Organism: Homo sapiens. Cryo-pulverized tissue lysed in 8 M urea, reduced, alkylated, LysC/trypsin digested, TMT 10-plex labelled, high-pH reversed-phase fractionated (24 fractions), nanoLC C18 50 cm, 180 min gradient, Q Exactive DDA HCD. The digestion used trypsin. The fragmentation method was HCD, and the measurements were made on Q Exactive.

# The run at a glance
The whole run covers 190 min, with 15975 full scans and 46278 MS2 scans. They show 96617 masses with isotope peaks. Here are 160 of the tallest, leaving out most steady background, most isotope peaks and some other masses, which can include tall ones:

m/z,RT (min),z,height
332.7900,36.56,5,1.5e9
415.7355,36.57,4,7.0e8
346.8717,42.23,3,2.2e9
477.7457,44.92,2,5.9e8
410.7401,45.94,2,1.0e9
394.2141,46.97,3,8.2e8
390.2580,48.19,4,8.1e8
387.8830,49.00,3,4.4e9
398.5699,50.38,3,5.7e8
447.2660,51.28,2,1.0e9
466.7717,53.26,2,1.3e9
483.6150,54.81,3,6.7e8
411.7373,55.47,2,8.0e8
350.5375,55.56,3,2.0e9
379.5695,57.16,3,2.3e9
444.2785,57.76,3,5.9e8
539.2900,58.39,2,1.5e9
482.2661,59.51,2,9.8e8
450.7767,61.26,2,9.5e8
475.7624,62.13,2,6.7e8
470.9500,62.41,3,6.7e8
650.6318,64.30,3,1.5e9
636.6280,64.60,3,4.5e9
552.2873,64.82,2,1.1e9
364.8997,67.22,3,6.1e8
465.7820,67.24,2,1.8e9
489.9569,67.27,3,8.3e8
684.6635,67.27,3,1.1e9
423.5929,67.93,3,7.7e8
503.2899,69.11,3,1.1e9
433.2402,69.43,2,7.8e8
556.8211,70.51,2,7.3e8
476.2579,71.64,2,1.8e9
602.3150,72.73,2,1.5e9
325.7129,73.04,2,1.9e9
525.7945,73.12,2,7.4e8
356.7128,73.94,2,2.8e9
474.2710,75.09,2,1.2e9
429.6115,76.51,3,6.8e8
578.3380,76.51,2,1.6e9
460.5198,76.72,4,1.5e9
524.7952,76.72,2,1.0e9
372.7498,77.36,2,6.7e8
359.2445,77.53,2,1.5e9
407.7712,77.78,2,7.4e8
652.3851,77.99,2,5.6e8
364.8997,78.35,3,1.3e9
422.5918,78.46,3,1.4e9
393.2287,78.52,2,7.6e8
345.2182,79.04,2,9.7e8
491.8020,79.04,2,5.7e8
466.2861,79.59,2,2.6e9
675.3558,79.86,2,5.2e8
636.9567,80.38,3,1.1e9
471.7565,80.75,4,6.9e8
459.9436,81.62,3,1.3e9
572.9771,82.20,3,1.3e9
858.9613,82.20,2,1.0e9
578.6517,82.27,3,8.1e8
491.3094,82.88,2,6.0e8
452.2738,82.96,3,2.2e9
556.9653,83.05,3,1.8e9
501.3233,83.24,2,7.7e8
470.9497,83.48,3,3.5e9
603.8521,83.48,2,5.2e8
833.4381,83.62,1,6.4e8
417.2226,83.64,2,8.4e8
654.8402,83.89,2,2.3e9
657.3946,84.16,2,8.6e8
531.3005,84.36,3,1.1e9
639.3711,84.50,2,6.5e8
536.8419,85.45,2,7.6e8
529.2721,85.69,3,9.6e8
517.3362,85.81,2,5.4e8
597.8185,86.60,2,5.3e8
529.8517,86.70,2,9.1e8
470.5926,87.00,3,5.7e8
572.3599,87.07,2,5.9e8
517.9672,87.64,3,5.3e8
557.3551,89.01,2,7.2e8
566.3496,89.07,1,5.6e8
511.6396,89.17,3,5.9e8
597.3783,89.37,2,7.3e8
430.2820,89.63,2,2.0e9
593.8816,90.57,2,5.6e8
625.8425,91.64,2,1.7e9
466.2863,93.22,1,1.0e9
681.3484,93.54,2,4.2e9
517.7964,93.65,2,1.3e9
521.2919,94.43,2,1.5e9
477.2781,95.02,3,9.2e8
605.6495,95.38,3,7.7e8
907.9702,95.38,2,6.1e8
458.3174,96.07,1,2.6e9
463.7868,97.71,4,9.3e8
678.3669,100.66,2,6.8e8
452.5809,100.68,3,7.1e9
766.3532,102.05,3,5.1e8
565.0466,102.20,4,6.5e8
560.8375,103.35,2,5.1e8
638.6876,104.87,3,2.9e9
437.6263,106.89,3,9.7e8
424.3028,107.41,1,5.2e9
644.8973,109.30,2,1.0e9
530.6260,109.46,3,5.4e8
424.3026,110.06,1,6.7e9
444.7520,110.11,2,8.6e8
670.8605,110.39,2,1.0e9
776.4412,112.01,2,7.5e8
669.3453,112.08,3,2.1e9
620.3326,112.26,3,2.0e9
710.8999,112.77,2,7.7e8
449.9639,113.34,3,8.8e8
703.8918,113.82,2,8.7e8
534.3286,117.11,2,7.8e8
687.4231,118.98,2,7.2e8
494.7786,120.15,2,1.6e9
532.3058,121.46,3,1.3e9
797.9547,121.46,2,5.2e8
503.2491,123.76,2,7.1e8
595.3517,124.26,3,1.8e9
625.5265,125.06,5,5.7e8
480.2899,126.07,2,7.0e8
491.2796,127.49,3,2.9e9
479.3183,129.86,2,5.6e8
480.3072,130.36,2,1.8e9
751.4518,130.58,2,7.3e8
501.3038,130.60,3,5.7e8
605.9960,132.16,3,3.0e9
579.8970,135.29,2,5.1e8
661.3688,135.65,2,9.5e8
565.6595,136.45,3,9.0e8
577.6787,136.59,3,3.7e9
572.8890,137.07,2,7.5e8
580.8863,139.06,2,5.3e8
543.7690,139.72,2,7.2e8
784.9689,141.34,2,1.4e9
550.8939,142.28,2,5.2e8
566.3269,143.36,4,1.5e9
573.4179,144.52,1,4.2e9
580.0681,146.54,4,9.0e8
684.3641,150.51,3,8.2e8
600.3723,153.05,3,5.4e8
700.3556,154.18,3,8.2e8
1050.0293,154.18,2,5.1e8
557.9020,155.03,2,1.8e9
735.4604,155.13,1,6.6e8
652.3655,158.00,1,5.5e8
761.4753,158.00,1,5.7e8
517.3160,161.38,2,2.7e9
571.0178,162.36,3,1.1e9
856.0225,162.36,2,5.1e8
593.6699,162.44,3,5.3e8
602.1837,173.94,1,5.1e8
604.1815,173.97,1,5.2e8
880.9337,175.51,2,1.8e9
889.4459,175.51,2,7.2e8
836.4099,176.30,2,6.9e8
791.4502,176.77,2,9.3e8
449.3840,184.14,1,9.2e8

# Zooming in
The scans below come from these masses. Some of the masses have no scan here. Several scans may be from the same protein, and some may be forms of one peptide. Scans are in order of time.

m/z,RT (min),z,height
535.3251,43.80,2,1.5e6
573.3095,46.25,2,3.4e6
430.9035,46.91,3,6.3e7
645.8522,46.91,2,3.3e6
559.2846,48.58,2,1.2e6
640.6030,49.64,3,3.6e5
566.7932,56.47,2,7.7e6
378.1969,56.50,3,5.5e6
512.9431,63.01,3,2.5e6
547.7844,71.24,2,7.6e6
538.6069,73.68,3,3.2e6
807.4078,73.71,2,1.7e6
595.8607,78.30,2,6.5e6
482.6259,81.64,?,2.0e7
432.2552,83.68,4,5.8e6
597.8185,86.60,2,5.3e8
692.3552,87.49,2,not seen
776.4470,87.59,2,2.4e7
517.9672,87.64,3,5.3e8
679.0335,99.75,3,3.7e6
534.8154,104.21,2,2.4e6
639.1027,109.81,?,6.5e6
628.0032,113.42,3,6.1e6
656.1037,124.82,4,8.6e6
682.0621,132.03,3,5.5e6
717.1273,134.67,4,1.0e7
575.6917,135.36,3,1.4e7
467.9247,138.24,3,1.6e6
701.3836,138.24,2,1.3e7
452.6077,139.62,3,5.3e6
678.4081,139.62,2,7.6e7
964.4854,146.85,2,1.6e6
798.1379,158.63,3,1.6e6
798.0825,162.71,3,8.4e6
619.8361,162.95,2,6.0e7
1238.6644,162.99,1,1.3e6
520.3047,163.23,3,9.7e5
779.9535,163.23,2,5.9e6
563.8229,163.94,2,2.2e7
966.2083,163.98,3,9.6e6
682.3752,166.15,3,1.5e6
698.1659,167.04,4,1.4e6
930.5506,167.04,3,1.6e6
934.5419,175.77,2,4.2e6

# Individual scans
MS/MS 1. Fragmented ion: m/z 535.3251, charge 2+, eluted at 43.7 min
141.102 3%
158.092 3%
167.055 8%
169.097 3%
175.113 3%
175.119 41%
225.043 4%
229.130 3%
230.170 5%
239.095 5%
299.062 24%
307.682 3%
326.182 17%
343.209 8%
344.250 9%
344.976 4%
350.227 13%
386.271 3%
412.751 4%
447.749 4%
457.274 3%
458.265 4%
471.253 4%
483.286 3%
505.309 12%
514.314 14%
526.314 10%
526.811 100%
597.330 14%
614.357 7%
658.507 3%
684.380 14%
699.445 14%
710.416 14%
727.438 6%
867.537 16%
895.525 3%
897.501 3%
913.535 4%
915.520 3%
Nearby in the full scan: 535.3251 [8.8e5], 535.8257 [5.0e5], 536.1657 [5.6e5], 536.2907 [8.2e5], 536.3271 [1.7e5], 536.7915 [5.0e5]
Sequence: [+229.1629]-RGGNLPAR
Probability: 90%
Other contenders: none in contention
Protein: Basement membrane-specific heparan sulfate proteoglycan core protein (HSPG2, P98160)
Annotation:
526.811  p-NH3 2+
175.119  y1
326.182  y3-NH3
867.537  a7
699.445  a5
684.380  y7
597.330  b4-NH3
710.416  b5-NH3
526.314  p-H2O 2+
343.209  y3
614.357  b4
727.438  b5
230.170  cleaved tag
412.751  b6 2+
169.097  internal PA
895.525  b7
307.682  b4 2+
386.271  b1
158.092  y1-NH3
483.286  b3-NH3
141.102  internal PA-CO
229.130  y2-NH3

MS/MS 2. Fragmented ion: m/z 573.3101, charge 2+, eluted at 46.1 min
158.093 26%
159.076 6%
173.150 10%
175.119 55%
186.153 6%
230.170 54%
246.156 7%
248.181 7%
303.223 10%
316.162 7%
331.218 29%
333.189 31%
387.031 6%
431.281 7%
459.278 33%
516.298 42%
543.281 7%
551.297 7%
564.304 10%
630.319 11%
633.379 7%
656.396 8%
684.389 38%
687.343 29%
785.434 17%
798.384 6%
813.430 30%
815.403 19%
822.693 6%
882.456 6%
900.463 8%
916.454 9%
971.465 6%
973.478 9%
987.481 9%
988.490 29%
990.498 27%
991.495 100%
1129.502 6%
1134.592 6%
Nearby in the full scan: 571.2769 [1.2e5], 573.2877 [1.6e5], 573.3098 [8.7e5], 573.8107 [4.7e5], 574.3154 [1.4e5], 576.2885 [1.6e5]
Sequence: [+229.1629]-TQGPAESAR
Probability: 99%
Other contenders: none in contention
Protein: SLAM family member 6 (SLAMF6, Q96DU3)
Annotation:
175.119  y1
230.170  cleaved tag
516.298  b3
684.389  b5
459.278  b2
333.189  y3
813.430  b6
331.218  b1
687.343  y7
158.093  y1-NH3
815.403  y8
785.434  a6
630.319  y6
303.223  a1
564.304  p-H2O 2+
656.396  a5
900.463  b7
246.156  y2
316.162  y3-NH3
431.281  a2
159.076  internal SA
882.456  b7-H2O

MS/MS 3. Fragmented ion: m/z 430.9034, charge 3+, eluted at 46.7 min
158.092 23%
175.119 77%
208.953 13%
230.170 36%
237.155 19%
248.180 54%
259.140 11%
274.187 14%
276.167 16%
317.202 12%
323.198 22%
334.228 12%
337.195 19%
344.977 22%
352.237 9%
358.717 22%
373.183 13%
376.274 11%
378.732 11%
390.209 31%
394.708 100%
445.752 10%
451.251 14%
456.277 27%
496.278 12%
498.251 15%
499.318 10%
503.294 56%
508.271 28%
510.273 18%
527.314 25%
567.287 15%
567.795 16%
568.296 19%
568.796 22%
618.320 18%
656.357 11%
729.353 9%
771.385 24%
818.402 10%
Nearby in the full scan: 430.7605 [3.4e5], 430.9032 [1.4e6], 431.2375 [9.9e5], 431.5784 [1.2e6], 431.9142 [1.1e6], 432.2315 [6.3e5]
Sequence: [+229.1629]-SRAEDLNTR
Probability: 99%
Other contenders: none in contention
Protein: Transmembrane emp24 domain-containing protein 7 (TMED7, Q9Y3B3) (or a close relative)
Annotation:
394.708  b5 2+
175.119  y1
503.294  y4
230.170  cleaved tag
390.209  y3
508.271  b7 2+
456.277  b2-NH3
527.314  b3-NH3
771.385  b5-NH3
158.092  y1-NH3
237.155  b2 2+
337.195  b4 2+
618.320  y5
276.167  y2
451.251  b6 2+
373.183  y3-NH3
317.202  b1
259.140  y2-NH3
656.357  b4-NH3
818.402  y7
729.353  y6-H2O

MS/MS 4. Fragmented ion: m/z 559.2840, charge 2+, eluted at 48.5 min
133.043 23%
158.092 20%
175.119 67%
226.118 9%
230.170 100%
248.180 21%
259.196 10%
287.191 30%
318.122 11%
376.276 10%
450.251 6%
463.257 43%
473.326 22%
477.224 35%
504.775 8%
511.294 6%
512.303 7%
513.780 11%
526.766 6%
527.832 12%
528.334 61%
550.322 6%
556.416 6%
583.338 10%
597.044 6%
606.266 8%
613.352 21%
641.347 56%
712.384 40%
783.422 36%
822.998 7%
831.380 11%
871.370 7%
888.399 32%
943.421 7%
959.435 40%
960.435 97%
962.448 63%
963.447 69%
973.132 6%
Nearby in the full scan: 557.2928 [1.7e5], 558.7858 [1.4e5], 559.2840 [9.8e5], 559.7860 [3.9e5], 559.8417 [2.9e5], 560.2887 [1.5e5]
Sequence: [+229.1629]-GPQEAAC[+57.0215]R
Probability: 99%
Other contenders: none in contention
Protein: Basement membrane-specific heparan sulfate proteoglycan core protein (HSPG2, P98160)
Annotation:
230.170  cleaved tag
175.119  y1
641.347  b4
712.384  b5
783.422  b6
477.224  y4
287.191  b1
133.043  C(cam) immonium
613.352  a4
158.092  y1-NH3
831.380  y7
318.122  y2-NH3
259.196  a1
606.266  y5
512.303  b3

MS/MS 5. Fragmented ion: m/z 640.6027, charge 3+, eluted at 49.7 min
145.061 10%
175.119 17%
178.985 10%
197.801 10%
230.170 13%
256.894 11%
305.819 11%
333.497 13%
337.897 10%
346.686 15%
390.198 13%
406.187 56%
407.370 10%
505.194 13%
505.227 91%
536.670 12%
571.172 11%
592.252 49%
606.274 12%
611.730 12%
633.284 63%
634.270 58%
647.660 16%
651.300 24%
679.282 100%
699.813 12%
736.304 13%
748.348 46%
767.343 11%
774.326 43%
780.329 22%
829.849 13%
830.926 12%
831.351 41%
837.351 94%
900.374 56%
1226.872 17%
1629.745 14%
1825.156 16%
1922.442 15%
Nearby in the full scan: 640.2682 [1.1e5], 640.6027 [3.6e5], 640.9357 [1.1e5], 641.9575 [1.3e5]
Sequence: [+229.1629]-C[+57.0215]DERGSM[+15.9949]GTSGEAC[+57.0215]R as its M+2 isotope
Probability: 90%
Other contenders: none in contention
Protein: Basement membrane-specific heparan sulfate proteoglycan core protein (HSPG2, P98160)
Annotation:
679.282  y6
837.351  y8
505.227  b2
634.270  b3
406.187  y3
592.252  y5
780.329  y7
175.119  y1
390.198  b1
230.170  cleaved tag
606.274  a3
145.061  internal GS

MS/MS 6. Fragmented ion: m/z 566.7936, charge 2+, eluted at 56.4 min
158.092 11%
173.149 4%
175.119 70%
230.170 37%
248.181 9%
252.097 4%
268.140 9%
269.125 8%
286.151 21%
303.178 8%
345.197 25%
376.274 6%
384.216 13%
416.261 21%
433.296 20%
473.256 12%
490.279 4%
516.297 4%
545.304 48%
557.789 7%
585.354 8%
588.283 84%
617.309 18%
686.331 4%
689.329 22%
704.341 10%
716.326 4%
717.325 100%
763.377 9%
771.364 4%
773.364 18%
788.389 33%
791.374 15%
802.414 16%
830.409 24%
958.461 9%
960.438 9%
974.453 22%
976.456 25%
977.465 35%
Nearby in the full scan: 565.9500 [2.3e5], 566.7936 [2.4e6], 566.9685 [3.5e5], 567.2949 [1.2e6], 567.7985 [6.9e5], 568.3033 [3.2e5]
Sequence: [+229.1629]-DGADEIQR
Probability: 99%
Other contenders: none in contention
Protein: Nucleoredoxin-like protein 1 (NXNL1, Q96CM4)
Annotation:
717.325  b5
588.283  b4
175.119  y1
545.304  y4
230.170  cleaved tag
788.389  y7
345.197  b1
830.409  b6
689.329  a5
416.261  y3
286.151  y2-NH3
802.414  a6
473.256  b3
158.092  y1-NH3
958.461  b7
303.178  y2
557.789  p-H2O 2+
771.364  y7-NH3

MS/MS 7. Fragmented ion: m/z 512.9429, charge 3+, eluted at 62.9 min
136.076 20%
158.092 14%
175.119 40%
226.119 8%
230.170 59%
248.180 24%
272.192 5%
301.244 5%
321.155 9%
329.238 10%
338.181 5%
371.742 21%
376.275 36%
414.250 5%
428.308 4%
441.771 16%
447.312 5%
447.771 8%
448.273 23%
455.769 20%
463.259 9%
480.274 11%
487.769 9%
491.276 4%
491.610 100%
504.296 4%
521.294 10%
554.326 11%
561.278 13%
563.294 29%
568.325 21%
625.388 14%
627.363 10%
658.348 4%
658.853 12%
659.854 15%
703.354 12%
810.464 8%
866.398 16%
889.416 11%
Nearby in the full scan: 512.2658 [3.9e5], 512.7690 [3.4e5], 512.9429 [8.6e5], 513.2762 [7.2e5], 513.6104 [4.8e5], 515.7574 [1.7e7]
Sequence: [+229.1629]-VVRGEGM[+15.9949]PQYR
Probability: 99%
Other contenders: none in contention
Protein: DnaJ homolog subfamily A member 2 (DNAJA2, O60884)
Annotation:
491.610  p-CH4SO 3+
230.170  cleaved tag
175.119  y1
563.294  y4
136.076  Y immonium
158.092  y1-NH3
703.354  y6-CH4SO
889.416  y8-CH4SO
329.238  b1
487.769  b7 2+
321.155  y2-NH3
810.464  b6-NH3
301.244  a1
414.250  b6 2+
338.181  y2
428.308  b2

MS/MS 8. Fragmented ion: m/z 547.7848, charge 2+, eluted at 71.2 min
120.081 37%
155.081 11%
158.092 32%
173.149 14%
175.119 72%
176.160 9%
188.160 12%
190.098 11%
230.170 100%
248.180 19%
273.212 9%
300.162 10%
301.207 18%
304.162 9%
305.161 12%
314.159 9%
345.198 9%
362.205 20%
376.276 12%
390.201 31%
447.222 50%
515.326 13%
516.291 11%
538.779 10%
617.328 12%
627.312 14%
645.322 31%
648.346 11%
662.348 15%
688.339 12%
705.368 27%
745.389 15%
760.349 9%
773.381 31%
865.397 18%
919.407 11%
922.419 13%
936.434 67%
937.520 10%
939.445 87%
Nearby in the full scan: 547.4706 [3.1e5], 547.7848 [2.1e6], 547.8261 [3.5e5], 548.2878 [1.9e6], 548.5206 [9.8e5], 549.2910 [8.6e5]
Sequence: [+229.1629]-C[+57.0215]GPTQFR
Probability: 98%
Other contenders: none in contention
Protein: Basement membrane-specific heparan sulfate proteoglycan core protein (HSPG2, P98160)
Annotation:
230.170  cleaved tag
175.119  y1
447.222  b2
120.081  F immonium
158.092  y1-NH3
645.322  b4
773.381  b5
390.201  b1
705.368  y6
362.205  a1
745.389  a5
627.312  b4-H2O
617.328  a4
305.161  y2-NH3
688.339  y6-NH3
155.081  internal GP
648.346  y5
538.779  p-H2O 2+

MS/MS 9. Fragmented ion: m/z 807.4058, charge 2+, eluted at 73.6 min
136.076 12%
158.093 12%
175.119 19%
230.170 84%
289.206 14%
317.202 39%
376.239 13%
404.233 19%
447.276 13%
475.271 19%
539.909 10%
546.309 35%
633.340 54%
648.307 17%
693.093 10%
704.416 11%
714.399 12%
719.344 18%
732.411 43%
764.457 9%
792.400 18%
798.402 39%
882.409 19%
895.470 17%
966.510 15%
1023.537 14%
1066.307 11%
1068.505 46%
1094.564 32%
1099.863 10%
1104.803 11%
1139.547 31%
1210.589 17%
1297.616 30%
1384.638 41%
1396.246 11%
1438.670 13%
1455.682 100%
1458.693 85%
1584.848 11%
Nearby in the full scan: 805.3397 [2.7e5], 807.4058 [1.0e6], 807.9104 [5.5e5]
Sequence: [+229.1629]-SSAASVYAGAGGSGSR
Probability: 99%
Other contenders: none in contention
Protein: Keratin, type I cytoskeletal 18 (KRT18, P05783) (or a close relative)
Annotation:
230.170  cleaved tag
633.340  b5
1068.505  y12
732.411  b6
798.402  p-H2O 2+
317.202  b1
546.309  b4
1094.564  b10
1139.547  y13
1297.616  y15
404.233  b2
175.119  y1
475.271  b3
882.409  y10
719.344  y9
648.307  y8
1210.589  y14
895.470  b7
966.510  b8
289.206  a1
1023.537  b9
447.276  a3
376.239  a2
136.076  Y immonium
158.093  y1-NH3
714.399  b6-H2O
704.416  a6

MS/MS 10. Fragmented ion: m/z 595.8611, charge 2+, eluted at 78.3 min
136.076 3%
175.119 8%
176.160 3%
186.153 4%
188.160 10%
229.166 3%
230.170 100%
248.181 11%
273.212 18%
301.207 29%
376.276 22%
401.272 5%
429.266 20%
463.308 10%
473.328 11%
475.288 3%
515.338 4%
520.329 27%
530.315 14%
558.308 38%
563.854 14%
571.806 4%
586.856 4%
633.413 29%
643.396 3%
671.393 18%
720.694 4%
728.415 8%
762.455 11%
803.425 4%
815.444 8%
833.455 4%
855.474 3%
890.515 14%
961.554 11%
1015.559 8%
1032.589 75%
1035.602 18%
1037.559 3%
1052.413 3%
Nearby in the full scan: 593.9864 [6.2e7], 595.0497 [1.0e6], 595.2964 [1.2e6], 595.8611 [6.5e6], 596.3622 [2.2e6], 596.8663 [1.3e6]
Sequence: [+229.1629]-AQELGSK[+229.1629]
Probability: 99%
Other contenders: none in contention
Protein: RuvB-like 1 (RUVBL1, Q9Y265)
Annotation:
230.170  cleaved tag
558.308  b3
301.207  b1
633.413  y4
520.329  y3
376.276  y1
429.266  b2
273.212  a1
671.393  b4
530.315  a3
890.515  y6
762.455  y5
463.308  y2
815.444  b6
728.415  b5
401.272  a2
586.856  p-H2O 2+
643.396  a4

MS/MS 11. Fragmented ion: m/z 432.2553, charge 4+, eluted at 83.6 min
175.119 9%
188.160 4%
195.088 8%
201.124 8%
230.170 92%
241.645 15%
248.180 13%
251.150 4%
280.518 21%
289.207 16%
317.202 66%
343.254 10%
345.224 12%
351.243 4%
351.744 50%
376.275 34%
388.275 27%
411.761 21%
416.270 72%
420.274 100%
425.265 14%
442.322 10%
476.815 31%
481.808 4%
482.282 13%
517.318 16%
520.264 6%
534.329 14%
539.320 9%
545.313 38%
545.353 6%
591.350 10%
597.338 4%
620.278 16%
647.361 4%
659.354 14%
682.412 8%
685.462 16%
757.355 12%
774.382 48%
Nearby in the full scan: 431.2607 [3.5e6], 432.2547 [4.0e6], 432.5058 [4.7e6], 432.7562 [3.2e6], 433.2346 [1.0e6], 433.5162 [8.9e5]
Sequence: [+229.1629]-SVENDIHGLRK[+229.1629]
Probability: 99%
Other contenders: none in contention
Protein: Keratin, type I cytoskeletal 18 (KRT18, P05783) (or a close relative)
Annotation:
420.274  y5 2+
230.170  cleaved tag
416.270  b2
317.202  b1
351.744  y4 2+
774.382  b5
545.313  b3
376.275  y1
476.815  y6 2+
388.275  a2
411.761  y5-NH3 2+
280.518  y5 3+
289.207  a1
517.318  a3
659.354  b4
534.329  y7 2+
757.355  b5-NH3
591.350  y8 2+
195.088  internal HG
251.150  internal IH
647.361  y9-NH3 2+

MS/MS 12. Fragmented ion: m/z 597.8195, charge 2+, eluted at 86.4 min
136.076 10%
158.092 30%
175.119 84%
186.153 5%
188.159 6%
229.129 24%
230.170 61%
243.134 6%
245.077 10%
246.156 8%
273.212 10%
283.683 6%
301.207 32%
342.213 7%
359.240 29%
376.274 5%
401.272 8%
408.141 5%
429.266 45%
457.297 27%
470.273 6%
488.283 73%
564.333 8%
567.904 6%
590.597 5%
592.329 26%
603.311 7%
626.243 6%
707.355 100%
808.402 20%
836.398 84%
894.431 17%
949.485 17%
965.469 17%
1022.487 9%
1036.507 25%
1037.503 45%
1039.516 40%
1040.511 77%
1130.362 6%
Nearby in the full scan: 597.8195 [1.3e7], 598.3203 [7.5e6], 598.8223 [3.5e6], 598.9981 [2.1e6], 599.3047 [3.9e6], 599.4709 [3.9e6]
Sequence: [+229.1629]-AQYDELAR
Probability: 99%
Other contenders: none in contention
Protein: Keratin, type I cytoskeletal 18 (KRT18, P05783) (or a close relative)
Annotation:
707.355  b4
836.398  b5
175.119  y1
488.283  y4
230.170  cleaved tag
429.266  b2
301.207  b1
158.092  y1-NH3
359.240  y3
592.329  b3
229.129  y2-NH3
808.402  a5
949.485  b6
894.431  y7
273.212  a1
136.076  Y immonium
245.077  internal DE
401.272  a2
564.333  a3
246.156  y2
342.213  y3-NH3
603.311  y5
243.134  internal EL
470.273  y4-H2O
408.141  internal YDE

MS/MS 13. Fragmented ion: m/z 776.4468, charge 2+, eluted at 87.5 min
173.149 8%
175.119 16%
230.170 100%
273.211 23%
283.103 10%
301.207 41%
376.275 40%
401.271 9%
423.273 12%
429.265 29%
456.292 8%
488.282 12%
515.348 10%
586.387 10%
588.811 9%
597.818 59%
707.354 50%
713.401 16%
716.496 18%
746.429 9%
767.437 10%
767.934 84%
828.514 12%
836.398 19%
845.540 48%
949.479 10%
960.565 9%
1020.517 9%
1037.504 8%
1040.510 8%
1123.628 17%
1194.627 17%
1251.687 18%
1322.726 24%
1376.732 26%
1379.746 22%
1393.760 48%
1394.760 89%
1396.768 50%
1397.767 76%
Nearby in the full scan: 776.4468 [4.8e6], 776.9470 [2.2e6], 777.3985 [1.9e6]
Compared with scan 12, the neutral mass is about 357.25 Da heavier. Recurring here: scan 12's b1, b2, b4, b5 and b6. Moved by the same mass: that scan's y3 to 716.496 (y4 here), y4 to 845.540 (y5 here), y5 to 960.565 (y6 here), y7 to 1251.687 (y8 here).
Sequence: [+229.1629]-AQYDELARK[+229.1629]
Probability: 99%
Other contenders: none in contention
Protein: Keratin, type I cytoskeletal 18 (KRT18, P05783) (or a close relative)
Annotation:
230.170  cleaved tag
767.934  p-NH3 2+
707.354  b4
845.540  y5
301.207  b1
376.275  y1
429.265  b2
273.211  a1
836.398  b5
716.496  y4
1251.687  y8
1123.628  y7
423.273  y5 2+
828.514  y5-NH3
515.348  y2-NH3
767.437  p-H2O 2+
586.387  y3-NH3
949.479  b6
588.811  b8 2+
401.271  a2
1020.517  b7
960.565  y6

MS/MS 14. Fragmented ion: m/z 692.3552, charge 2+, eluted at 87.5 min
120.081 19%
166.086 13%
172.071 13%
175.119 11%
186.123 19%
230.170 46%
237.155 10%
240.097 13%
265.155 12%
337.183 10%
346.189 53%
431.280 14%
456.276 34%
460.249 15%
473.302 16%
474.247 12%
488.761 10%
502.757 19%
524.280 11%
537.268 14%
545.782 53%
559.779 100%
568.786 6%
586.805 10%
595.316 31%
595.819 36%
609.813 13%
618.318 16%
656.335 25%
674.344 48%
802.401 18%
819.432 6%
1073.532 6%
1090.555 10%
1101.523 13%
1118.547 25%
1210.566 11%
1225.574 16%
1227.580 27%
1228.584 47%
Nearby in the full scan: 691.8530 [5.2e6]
Sequence: none found

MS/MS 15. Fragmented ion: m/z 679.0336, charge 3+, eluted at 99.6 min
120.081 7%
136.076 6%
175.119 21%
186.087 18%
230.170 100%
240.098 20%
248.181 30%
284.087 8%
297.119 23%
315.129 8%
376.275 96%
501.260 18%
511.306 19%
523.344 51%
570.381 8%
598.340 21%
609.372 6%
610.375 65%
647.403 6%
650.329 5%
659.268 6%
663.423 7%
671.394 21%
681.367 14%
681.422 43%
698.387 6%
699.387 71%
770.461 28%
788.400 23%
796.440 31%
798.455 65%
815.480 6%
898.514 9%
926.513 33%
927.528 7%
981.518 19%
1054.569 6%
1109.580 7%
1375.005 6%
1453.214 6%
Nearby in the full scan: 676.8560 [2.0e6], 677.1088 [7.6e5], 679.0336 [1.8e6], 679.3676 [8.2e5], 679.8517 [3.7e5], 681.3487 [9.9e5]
Sequence: [+229.1629]-PPSSTVQQGQDASFK[+229.1629]
Probability: 99%
Other contenders: none in contention
Protein: Basement membrane-specific heparan sulfate proteoglycan core protein (HSPG2, P98160)
Annotation:
230.170  cleaved tag
376.275  y1
699.387  b5
610.375  y3
798.455  b6
523.344  y2
926.513  b7
796.440  y5
770.461  a6
598.340  b4
671.394  a5
981.518  y7
511.306  b3
186.087  internal QG
898.514  a7
315.129  internal QDA
120.081  F immonium
1109.580  y8
1054.569  b8

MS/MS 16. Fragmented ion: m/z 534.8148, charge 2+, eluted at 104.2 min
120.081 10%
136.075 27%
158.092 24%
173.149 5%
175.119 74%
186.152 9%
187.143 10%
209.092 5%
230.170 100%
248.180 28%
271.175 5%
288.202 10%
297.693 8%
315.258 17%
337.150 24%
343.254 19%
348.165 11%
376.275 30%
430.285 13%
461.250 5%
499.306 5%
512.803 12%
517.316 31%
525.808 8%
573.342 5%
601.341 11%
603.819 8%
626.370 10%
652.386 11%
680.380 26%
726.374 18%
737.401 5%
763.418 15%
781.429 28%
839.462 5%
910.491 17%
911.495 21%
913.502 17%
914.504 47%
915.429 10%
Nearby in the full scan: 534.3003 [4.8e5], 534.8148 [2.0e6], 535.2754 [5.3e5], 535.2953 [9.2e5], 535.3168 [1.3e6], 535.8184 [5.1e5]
Sequence: [+229.1629]-LSSYTLR
Probability: 99%
Other contenders: none in contention
Protein: SLAM family member 6 (SLAMF6, Q96DU3)
Annotation:
230.170  cleaved tag
175.119  y1
517.316  b3
781.429  b5
136.075  Y immonium
680.380  b4
158.092  y1-NH3
343.254  b1
726.374  y6
315.258  a1
763.418  b5-H2O
430.285  b2
652.386  a4
288.202  y2
525.808  p-H2O 2+
271.175  y2-NH3
499.306  b3-H2O

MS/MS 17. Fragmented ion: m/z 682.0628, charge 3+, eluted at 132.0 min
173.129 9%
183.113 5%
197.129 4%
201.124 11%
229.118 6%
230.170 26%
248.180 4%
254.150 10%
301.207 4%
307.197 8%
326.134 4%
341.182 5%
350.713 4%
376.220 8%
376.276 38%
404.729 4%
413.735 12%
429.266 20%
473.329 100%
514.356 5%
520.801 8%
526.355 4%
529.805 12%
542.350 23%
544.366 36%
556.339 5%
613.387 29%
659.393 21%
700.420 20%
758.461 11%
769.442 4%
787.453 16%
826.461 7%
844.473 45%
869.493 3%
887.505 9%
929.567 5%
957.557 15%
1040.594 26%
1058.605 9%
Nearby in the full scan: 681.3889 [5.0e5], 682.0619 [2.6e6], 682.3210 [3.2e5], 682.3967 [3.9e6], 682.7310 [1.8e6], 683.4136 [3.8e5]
Sequence: [+229.1629]-AQIASSGLTVEVDAPK[+229.1629]
Probability: 99%
Other contenders: none in contention
Protein: Keratin, type I cytoskeletal 18 (KRT18, P05783) (or a close relative)
Annotation:
473.329  y2
844.473  b7
376.276  y1
544.366  y3
613.387  b4
230.170  cleaved tag
1040.594  b9-H2O
542.350  b3
659.393  y4
700.420  b5
429.266  b2
787.453  b6
957.557  b8
758.461  y5
201.124  internal TV
887.505  y6
1058.605  b9
173.129  internal TV-CO
826.461  b7-H2O
229.118  internal VE
514.356  a3
929.567  a8
183.113  internal TV-H2O
769.442  b6-H2O
301.207  b1
526.355  y3-H2O
869.493  y6-H2O

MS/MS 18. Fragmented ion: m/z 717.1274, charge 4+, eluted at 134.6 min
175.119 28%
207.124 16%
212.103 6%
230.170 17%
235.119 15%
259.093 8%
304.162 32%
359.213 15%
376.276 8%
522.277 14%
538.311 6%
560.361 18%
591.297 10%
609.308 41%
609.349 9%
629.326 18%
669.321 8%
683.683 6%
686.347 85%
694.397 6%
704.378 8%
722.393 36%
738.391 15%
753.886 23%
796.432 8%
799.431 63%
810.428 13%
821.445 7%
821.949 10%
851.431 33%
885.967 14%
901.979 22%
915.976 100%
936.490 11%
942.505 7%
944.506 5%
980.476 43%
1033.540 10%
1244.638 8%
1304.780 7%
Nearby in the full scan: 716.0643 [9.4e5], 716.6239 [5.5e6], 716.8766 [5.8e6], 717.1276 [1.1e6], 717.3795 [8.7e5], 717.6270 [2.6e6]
Sequence: [+229.1629]-EYSIEEIEAGRIPNPHLGPVEER as its M+2 isotope
Probability: 99%
Other contenders: none in contention
Protein: Dysferlin (DYSF, O75923)
Annotation:
915.976  b14 2+
686.347  y6
799.431  y7
980.476  b6
609.308  b3
722.393  b4
851.431  b5
304.162  y2
175.119  y1
753.886  b11 2+
629.326  y5
230.170  cleaved tag
207.124  internal PH-CO
359.213  b1
235.119  internal PH
885.967  y16 2+
522.277  b2
810.428  b12 2+
936.490  y8
591.297  b3-H2O
1033.540  y9
821.949  y15 2+ isotope
259.093  internal EE
669.321  y6-NH3
704.378  b4-H2O
1244.638  y11
821.445  y15 2+
942.505  y17 2+
694.397  a4
212.103  internal PN

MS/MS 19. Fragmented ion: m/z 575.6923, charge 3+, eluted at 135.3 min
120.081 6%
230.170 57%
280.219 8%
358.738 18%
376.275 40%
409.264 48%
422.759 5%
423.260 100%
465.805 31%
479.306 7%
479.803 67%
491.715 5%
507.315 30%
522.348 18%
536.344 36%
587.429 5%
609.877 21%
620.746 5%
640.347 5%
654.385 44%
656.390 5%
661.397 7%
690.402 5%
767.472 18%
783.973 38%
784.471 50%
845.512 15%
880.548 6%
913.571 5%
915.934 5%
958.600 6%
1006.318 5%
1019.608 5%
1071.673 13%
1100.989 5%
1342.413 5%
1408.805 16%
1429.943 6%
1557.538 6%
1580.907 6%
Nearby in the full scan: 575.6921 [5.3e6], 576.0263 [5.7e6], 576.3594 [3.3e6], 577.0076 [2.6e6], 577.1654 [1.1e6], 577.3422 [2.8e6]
Sequence: [+229.1629]-K[+229.1629]EELLFMK[+229.1629]
Probability: 99%
Other contenders: none in contention
Protein: Keratin, type I cytoskeletal 18 (KRT18, P05783) (or a close relative)
Annotation:
423.260  b3 2+
479.803  b4 2+
230.170  cleaved tag
654.385  y3
376.275  y1
536.344  b5 2+
507.315  y2
609.877  b6 2+
358.738  b2 2+
767.472  y4
845.512  b3
1071.673  b5
120.081  F immonium
958.600  b4
880.548  y5
587.429  b1

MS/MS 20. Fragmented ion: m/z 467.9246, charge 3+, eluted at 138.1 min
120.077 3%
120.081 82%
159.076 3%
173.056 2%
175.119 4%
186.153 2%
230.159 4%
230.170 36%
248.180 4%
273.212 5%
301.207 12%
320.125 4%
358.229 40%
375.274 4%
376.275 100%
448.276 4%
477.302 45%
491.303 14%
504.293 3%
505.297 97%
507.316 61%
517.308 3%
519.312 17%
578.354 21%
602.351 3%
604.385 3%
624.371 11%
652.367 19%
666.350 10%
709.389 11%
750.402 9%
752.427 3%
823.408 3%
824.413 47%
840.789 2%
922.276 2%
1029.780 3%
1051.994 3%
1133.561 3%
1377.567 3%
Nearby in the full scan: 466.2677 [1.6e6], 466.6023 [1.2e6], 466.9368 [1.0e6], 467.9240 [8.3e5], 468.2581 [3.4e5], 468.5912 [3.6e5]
Sequence: [+229.1629]-AGFFGDAMK[+229.1629]
Probability: 99%
Other contenders: none in contention
Protein: Basement membrane-specific heparan sulfate proteoglycan core protein (HSPG2, P98160)
Annotation:
376.275  y1
505.297  b3
120.081  F immonium
507.316  y2
824.413  b6
477.302  a3
358.229  b2
230.170  cleaved tag
578.354  y3
652.367  b4
301.207  b1
709.389  b5
624.371  a4
750.402  y5
273.212  a1
320.125  internal FGD
173.056  internal GD

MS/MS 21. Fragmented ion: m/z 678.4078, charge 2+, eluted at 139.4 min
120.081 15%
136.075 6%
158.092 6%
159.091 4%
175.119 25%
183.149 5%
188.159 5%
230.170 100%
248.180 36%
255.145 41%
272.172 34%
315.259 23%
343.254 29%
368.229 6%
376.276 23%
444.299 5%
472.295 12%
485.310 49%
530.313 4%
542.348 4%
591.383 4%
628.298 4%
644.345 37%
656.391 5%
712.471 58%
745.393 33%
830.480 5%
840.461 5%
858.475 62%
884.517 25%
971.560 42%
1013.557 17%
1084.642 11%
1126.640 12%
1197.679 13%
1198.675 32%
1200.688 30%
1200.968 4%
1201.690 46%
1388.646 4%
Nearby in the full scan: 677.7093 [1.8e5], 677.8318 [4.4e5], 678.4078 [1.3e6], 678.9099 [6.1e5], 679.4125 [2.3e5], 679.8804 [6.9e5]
Sequence: [+229.1629]-LEGDTLIIPR
Probability: 99%
Other contenders: none in contention
Protein: Basement membrane-specific heparan sulfate proteoglycan core protein (HSPG2, P98160)
Annotation:
230.170  cleaved tag
858.475  b6
712.471  y6
971.560  b7
255.145  y2-NH3
644.345  b4
272.172  y2
745.393  b5
343.254  b1
175.119  y1
884.517  y8
315.259  a1
1013.557  y9
472.295  b2
1084.642  b8
158.092  y1-NH3
368.229  y3-NH3
840.461  b6-H2O
830.480  a6
444.299  a2

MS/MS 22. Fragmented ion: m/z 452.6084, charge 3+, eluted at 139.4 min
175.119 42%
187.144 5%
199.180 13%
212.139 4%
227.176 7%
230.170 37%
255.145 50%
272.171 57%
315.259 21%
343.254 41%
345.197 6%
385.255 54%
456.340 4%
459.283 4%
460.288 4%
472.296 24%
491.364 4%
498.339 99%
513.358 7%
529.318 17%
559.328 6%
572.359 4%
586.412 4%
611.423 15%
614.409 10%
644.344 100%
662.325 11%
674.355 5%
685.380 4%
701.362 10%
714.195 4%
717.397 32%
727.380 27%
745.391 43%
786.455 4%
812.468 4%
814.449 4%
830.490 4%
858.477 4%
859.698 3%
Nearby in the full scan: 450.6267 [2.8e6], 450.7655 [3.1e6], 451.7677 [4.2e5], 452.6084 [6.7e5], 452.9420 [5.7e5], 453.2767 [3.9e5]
The same neutral mass as scan 21, in a different charge state and at about the same time. Shared peaks include scan 21's b1, b2, b4, b5, b6, y1 and y2.
Sequence: [+229.1629]-LEGDTLIIPR
Probability: 99%
Other contenders: none in contention
Protein: Basement membrane-specific heparan sulfate proteoglycan core protein (HSPG2, P98160)
Annotation:
644.344  b4
498.339  y4
272.171  y2
385.255  y3
255.145  y2-NH3
745.391  b5
175.119  y1
343.254  b1
230.170  cleaved tag
717.397  a5
727.380  b5-H2O
472.296  b2
315.259  a1
529.318  b3
611.423  y5
199.180  internal LI-CO
227.176  internal LI
858.477  b6

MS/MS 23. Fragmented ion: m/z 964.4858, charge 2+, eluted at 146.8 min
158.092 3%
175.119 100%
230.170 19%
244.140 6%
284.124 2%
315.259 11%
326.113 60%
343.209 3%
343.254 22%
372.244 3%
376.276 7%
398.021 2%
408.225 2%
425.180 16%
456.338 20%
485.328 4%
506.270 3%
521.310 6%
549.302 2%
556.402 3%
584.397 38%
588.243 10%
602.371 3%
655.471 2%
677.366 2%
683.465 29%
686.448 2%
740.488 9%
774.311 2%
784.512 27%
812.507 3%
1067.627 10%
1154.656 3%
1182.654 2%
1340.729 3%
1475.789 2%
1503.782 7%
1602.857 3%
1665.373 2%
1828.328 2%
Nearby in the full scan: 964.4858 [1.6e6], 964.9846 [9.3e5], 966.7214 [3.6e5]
Sequence: [+229.1629]-LLQVTPADSGEYVC[+47.9847]R
Probability: 90%
Other contenders: none in contention
Protein: Basement membrane-specific heparan sulfate proteoglycan core protein (HSPG2, P98160)
Annotation:
175.119  y1
326.113  y2
584.397  b3
683.465  b4
784.512  b5
343.254  b1
456.338  b2
230.170  cleaved tag
425.180  y3
315.259  a1
588.243  y4
1067.627  b8
1503.782  b12
1340.729  b11
158.092  y1-NH3
1602.857  b13
556.402  a3
1154.656  b9
774.311  y6
1475.789  a12
655.471  a4
284.124  internal PAD

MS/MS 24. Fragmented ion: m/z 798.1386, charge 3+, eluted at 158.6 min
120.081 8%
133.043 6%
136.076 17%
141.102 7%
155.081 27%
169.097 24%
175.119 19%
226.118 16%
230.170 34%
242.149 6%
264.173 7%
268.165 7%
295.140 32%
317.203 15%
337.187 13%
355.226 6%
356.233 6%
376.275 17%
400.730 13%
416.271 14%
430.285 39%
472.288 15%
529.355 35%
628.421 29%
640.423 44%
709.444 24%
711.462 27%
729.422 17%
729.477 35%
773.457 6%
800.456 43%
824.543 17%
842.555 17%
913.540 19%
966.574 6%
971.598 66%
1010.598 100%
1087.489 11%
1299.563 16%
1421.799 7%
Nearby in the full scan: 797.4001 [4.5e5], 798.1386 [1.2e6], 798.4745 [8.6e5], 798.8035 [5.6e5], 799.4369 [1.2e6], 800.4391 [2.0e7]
Sequence: [+229.1629]-SVLVTIEPAGSVPALGVTPTVR
Probability: 98%
Other contenders: none in contention
Protein: Basement membrane-specific heparan sulfate proteoglycan core protein (HSPG2, P98160)
Annotation:
1010.598  y10
971.598  b7
729.477  b5
529.355  b3
230.170  cleaved tag
628.421  b4
711.462  b5-H2O
169.097  internal PA
175.119  y1
913.540  y9
824.543  b6-H2O
729.422  y7
842.555  b6
226.118  internal PAG
472.288  y4
317.203  b1
416.271  b2
141.102  internal PA-CO
1421.799  y15
268.165  internal VPA
242.149  internal ALG

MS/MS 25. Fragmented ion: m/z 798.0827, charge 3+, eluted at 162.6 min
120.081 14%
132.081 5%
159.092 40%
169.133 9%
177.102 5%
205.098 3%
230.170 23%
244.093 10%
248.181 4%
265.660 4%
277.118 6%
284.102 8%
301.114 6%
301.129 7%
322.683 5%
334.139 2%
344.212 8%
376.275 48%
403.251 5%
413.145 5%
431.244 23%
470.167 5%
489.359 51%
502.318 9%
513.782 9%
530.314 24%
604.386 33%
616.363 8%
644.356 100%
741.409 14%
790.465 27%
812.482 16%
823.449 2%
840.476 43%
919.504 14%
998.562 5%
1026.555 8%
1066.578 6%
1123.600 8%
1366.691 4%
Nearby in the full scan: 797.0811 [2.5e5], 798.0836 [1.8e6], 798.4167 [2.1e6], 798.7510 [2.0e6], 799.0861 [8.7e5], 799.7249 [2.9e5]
Sequence: [+229.1629]-NSVNPVWNEGFEWDLK[+229.1629]
Probability: 99%
Other contenders: none in contention
Protein: Dysferlin (DYSF, O75923)
Annotation:
644.356  b4
489.359  y2
376.275  y1
840.476  b6
159.092  W immonium
604.386  y3
790.465  y4
530.314  b3
230.170  cleaved tag
431.244  b2
812.482  a6
120.081  F immonium
741.409  b5
919.504  y5
244.093  internal NE
502.318  a3
1123.600  y7
344.212  b1
1026.555  b7
616.363  a4
301.129  internal WN
301.114  internal NEG
277.118  internal FE
1066.578  y6
998.562  a7
403.251  a2
177.102  internal GF-CO
1366.691  y9
205.098  internal GF
334.139  internal EGF
823.449  b6-NH3

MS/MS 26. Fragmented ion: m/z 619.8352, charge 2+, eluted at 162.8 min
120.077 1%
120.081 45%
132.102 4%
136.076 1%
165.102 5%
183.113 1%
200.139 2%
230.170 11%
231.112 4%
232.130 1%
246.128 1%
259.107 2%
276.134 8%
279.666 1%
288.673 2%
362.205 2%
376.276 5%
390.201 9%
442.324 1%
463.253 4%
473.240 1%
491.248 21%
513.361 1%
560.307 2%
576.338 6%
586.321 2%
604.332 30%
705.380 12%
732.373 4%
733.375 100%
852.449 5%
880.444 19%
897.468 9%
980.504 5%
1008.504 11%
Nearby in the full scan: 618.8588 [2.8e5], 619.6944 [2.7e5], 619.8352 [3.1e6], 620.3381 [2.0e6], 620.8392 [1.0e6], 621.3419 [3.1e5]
Sequence: [+229.1629]-C[+57.0215]TLEFQVI
Probability: 99%
Other contenders: none in contention
Protein: Transmembrane emp24 domain-containing protein 7 (TMED7, Q9Y3B3) (or a close relative)
Annotation:
733.375  b4
120.081  F immonium
604.332  b3
491.248  b2
880.444  b5
705.380  a4
230.170  cleaved tag
1008.504  b6
390.201  b1
276.134  internal FQ
576.338  a3
852.449  a5
980.504  a6
463.253  a2
132.102  y1
362.205  a1
586.321  b3-H2O
473.240  b2-H2O

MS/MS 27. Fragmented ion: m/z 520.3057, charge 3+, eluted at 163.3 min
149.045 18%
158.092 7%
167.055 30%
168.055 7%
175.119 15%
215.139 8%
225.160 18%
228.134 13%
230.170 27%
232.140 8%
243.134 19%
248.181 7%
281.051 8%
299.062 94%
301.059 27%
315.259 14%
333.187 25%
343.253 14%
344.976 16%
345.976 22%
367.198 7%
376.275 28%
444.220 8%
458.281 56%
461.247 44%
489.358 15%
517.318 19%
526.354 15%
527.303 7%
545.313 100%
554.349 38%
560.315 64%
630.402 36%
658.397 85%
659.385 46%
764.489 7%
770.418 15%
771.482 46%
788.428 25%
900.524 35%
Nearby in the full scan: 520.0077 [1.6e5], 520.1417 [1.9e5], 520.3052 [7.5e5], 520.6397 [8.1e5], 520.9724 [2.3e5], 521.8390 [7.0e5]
Sequence: [+229.1629]-IDSILEVVQTGR
Probability: 99%
Other contenders: none in contention
Protein: Protein PALS2 (PALS2, Q9NZW5)
Annotation:
545.313  b3
658.397  b4
560.315  y5
458.281  b2
771.482  b5
659.385  y6
461.247  y4
630.402  a4
900.524  b6
230.170  cleaved tag
788.428  y7
333.187  y3
517.318  a3
243.134  internal LE
770.418  y7-H2O
175.119  y1
343.253  b1
315.259  a1
228.134  internal VQ
215.139  internal LE-CO
444.220  y4-NH3
232.140  y2
158.092  y1-NH3
527.303  b3-H2O

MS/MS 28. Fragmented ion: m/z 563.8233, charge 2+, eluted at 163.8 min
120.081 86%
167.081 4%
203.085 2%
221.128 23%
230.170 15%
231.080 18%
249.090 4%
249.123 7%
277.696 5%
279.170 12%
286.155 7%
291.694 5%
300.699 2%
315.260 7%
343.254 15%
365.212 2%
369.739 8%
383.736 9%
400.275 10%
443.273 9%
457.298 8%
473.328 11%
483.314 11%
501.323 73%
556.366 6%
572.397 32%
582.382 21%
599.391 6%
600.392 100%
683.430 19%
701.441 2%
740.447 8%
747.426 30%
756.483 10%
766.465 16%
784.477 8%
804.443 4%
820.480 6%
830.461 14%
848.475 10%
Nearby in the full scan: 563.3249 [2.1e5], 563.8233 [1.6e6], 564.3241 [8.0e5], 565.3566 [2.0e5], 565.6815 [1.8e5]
Sequence: [+229.1629]-IGTVM[+15.9949]TFL
Probability: 99%
Other contenders: none in contention
Protein: D-dopachrome decarboxylase (DDT, P30046)
Annotation:
600.392  b4
120.081  F immonium
501.323  b3
572.397  a4
747.426  b5
221.128  internal TF-CO
582.382  b4-H2O
683.430  b5-CH4SO
231.080  internal M[+15.9949]T-H2O
230.170  cleaved tag
343.254  b1
830.461  b6-H2O
279.170  y2
473.328  a3
483.314  b3-H2O
400.275  b2
848.475  b6
784.477  b6-CH4SO
249.123  internal TF
315.260  a1
820.480  a6
249.090  internal M[+15.9949]T

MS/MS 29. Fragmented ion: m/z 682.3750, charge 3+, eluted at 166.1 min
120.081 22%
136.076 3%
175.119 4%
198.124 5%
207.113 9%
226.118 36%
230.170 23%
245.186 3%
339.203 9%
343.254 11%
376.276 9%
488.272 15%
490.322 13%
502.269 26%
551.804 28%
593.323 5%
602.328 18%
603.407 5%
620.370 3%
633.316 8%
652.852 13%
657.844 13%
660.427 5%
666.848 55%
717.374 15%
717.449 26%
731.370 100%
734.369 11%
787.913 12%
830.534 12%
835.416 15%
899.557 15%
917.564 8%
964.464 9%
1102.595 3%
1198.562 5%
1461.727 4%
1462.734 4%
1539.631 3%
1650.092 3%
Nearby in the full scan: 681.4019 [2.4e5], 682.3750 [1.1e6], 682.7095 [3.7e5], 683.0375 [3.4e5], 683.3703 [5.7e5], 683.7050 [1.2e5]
Sequence: no peptide assigned

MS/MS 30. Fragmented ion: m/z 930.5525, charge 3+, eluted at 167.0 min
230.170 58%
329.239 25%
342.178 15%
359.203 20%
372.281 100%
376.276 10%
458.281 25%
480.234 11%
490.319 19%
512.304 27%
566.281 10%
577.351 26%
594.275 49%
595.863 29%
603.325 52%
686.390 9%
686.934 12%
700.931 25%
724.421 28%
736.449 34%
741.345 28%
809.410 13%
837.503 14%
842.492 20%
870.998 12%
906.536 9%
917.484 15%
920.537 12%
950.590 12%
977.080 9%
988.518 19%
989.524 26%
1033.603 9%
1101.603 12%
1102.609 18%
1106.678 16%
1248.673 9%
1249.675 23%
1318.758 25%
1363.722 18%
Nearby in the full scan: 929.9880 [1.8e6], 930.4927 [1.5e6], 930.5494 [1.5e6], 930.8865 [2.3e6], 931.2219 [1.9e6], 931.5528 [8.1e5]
Sequence: [+229.1629]-LDVEFK[+229.1629]PLAPDGVLLFSGGK[+229.1629]
Probability: 99%
Other contenders: none in contention
Protein: Basement membrane-specific heparan sulfate proteoglycan core protein (HSPG2, P98160)
Annotation:
230.170  cleaved tag
736.449  b9 2+
595.863  b6 2+
724.421  y5
577.351  y4
700.931  b8 2+
1318.758  y11
458.281  b2
842.492  b11 2+
490.319  y3
1106.678  y9
837.503  y6
950.590  y7
920.537  b13 2+
870.998  b12 2+
376.276  y1
686.390  b4
977.080  b14 2+

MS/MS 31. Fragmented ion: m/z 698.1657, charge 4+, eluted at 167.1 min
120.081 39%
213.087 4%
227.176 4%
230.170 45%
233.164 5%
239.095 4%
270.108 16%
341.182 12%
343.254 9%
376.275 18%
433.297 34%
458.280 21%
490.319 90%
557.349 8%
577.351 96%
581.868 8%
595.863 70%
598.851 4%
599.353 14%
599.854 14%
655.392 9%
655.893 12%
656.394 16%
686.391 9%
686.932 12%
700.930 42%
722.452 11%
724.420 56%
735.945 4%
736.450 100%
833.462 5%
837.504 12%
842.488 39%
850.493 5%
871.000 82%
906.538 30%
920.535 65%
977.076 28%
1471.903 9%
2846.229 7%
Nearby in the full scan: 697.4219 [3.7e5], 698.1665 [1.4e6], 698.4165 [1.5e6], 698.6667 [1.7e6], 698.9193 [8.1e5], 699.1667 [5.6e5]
Same neutral mass as scan 30, in a different charge state and at about the same time. Shared peaks include scan 30's b12 2+, b13 2+, b14 2+, y1, y3, y4, y5 and y6.
Sequence: [+229.1629]-LDVEFK[+229.1629]PLAPDGVLLFSGGK[+229.1629]
Probability: 99%
Other contenders: none in contention
Protein: Basement membrane-specific heparan sulfate proteoglycan core protein (HSPG2, P98160)
Annotation:
736.450  b9 2+
577.351  y4
490.319  y3
871.000  b12 2+
595.863  b6 2+
920.535  b13 2+
724.420  y5
230.170  cleaved tag
700.930  b8 2+
120.081  F immonium
842.488  b11 2+
433.297  y2
977.076  b14 2+
458.280  b2
376.275  y1
270.108  internal PDG
837.504  y6
1471.903  b9
343.254  b1
686.391  b4
557.349  b3
833.462  b5
213.087  internal PD
227.176  internal LL

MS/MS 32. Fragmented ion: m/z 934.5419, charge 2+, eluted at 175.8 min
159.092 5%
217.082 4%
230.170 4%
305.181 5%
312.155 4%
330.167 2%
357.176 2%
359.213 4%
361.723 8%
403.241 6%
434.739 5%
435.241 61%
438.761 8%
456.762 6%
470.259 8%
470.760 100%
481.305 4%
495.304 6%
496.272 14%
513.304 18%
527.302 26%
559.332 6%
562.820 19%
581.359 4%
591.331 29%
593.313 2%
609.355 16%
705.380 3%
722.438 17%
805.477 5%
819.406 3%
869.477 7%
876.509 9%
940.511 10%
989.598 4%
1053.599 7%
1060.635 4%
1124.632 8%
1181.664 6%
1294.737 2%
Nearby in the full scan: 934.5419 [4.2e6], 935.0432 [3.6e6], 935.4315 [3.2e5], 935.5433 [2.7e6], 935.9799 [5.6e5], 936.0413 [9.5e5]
Sequence: [+229.1629]-EHLLM[+15.9949]ALAGIDTLLI
Probability: 99%
Other contenders: none in contention
Protein: Basement membrane-specific heparan sulfate proteoglycan core protein (HSPG2, P98160)
Annotation:
591.331  b9 2+
527.302  b7 2+
562.820  b8 2+
722.438  b4
609.355  b3
496.272  b2
940.511  b6
876.509  b6-CH4SO
1124.632  b8
1053.599  b7
869.477  b5
1181.664  b9
805.477  b5-CH4SO
1060.635  b8-CH4SO
312.155  internal IDT-H2O
989.598  b7-CH4SO
359.213  b1
230.170  cleaved tag
581.359  a3
705.380  b11 2+
330.167  internal IDT
357.176  internal AGID
1294.737  b10

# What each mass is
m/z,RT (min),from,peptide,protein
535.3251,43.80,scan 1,[+229.1629]-RGGNLPAR,HSPG2
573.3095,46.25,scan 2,[+229.1629]-TQGPAESAR,SLAMF6
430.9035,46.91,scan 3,[+229.1629]-SRAEDLNTR,TMED7 (or a close relative)
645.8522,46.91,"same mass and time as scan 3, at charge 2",[+229.1629]-SRAEDLNTR,TMED7 (or a close relative)
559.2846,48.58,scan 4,[+229.1629]-GPQEAAC[+57.0215]R,HSPG2
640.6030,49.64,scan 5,[+229.1629]-C[+57.0215]DERGSM[+15.9949]GTSGEAC[+57.0215]R as its M+2 isotope,HSPG2
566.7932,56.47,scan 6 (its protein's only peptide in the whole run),[+229.1629]-DGADEIQR,NXNL1 (rests on one peptide)
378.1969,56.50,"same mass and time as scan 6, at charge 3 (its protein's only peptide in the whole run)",[+229.1629]-DGADEIQR,NXNL1 (rests on one peptide)
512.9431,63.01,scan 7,[+229.1629]-VVRGEGM[+15.9949]PQYR,DNAJA2
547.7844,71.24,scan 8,[+229.1629]-C[+57.0215]GPTQFR,HSPG2
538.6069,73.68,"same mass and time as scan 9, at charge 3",[+229.1629]-SSAASVYAGAGGSGSR,KRT18 (or a close relative)
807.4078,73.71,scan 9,[+229.1629]-SSAASVYAGAGGSGSR,KRT18 (or a close relative)
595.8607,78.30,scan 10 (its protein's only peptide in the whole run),[+229.1629]-AQELGSK[+229.1629],RUVBL1 (rests on one peptide)
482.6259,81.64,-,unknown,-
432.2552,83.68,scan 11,[+229.1629]-SVENDIHGLRK[+229.1629],KRT18 (or a close relative)
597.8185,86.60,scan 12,[+229.1629]-AQYDELAR,KRT18 (or a close relative)
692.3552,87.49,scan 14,unknown,-
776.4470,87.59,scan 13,[+229.1629]-AQYDELARK[+229.1629],KRT18 (or a close relative)
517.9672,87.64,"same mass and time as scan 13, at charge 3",[+229.1629]-AQYDELARK[+229.1629],KRT18 (or a close relative)
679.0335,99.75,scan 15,[+229.1629]-PPSSTVQQGQDASFK[+229.1629],HSPG2
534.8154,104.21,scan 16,[+229.1629]-LSSYTLR,SLAMF6
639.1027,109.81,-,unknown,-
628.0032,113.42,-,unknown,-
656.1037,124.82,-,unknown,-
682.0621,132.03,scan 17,[+229.1629]-AQIASSGLTVEVDAPK[+229.1629],KRT18 (or a close relative)
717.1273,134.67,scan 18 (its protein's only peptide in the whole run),[+229.1629]-EYSIEEIEAGRIPNPHLGPVEER as its M+2 isotope,DYSF (rests on one peptide)
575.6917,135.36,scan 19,[+229.1629]-K[+229.1629]EELLFMK[+229.1629],KRT18 (or a close relative)
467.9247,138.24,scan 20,[+229.1629]-AGFFGDAMK[+229.1629],HSPG2
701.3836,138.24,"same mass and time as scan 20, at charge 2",[+229.1629]-AGFFGDAMK[+229.1629],HSPG2
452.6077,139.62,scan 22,[+229.1629]-LEGDTLIIPR,HSPG2
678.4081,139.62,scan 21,[+229.1629]-LEGDTLIIPR,HSPG2
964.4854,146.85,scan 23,[+229.1629]-LLQVTPADSGEYVC[+47.9847]R,HSPG2
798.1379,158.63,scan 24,[+229.1629]-SVLVTIEPAGSVPALGVTPTVR,HSPG2
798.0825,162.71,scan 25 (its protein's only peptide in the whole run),[+229.1629]-NSVNPVWNEGFEWDLK[+229.1629],DYSF (rests on one peptide)
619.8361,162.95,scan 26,[+229.1629]-C[+57.0215]TLEFQVI,TMED7 (or a close relative)
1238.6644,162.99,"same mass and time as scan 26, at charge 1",[+229.1629]-C[+57.0215]TLEFQVI,TMED7 (or a close relative)
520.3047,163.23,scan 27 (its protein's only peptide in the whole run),[+229.1629]-IDSILEVVQTGR,PALS2 (rests on one peptide)
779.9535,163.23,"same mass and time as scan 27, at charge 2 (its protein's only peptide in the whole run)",[+229.1629]-IDSILEVVQTGR,PALS2 (rests on one peptide)
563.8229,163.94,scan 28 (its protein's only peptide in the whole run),[+229.1629]-IGTVM[+15.9949]TFL,DDT (rests on one peptide)
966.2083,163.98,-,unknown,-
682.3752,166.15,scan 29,unknown,-
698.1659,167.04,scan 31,[+229.1629]-LDVEFK[+229.1629]PLAPDGVLLFSGGK[+229.1629],HSPG2
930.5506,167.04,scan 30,[+229.1629]-LDVEFK[+229.1629]PLAPDGVLLFSGGK[+229.1629],HSPG2
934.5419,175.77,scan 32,[+229.1629]-EHLLM[+15.9949]ALAGIDTLLI,HSPG2

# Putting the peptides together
- Scans 1, 4, 5, 8, 15, 20, 21, 22, 23, 24, 30, 31 and 32: 11 peptides of Basement membrane-specific heparan sulfate proteoglycan core protein (HSPG2, P98160). These scans cover residues 286-293, 368-374, 797-805, 879-893, 1075-1089, 2419-2440, 2490-2504, 2863-2870, 3028-3042, 3258-3267 and 3953-3972 of its 4391 residues.
- Scans 2 and 16: 2 peptides of SLAM family member 6 (SLAMF6, Q96DU3). These scans cover residues 119-125 and 262-270 of its 332 residues.
- Scans 3 and 26: 2 peptides of Transmembrane emp24 domain-containing protein 7 (TMED7, Q9Y3B3). These scans cover residues 59-66 and 177-185 of its 224 residues. Each could also come from a close relative.
- Scans 9, 11, 12, 13, 17 and 19: 6 peptides of Keratin, type I cytoskeletal 18 (KRT18, P05783). These scans cover residues 30-45, 177-187, 207-214, 226-241 and 254-262 of its 430 residues.
- Scans 18 and 25: 2 peptides of Dysferlin (DYSF, O75923). These scans cover residues 40-55 and 1727-1749 of its 2080 residues.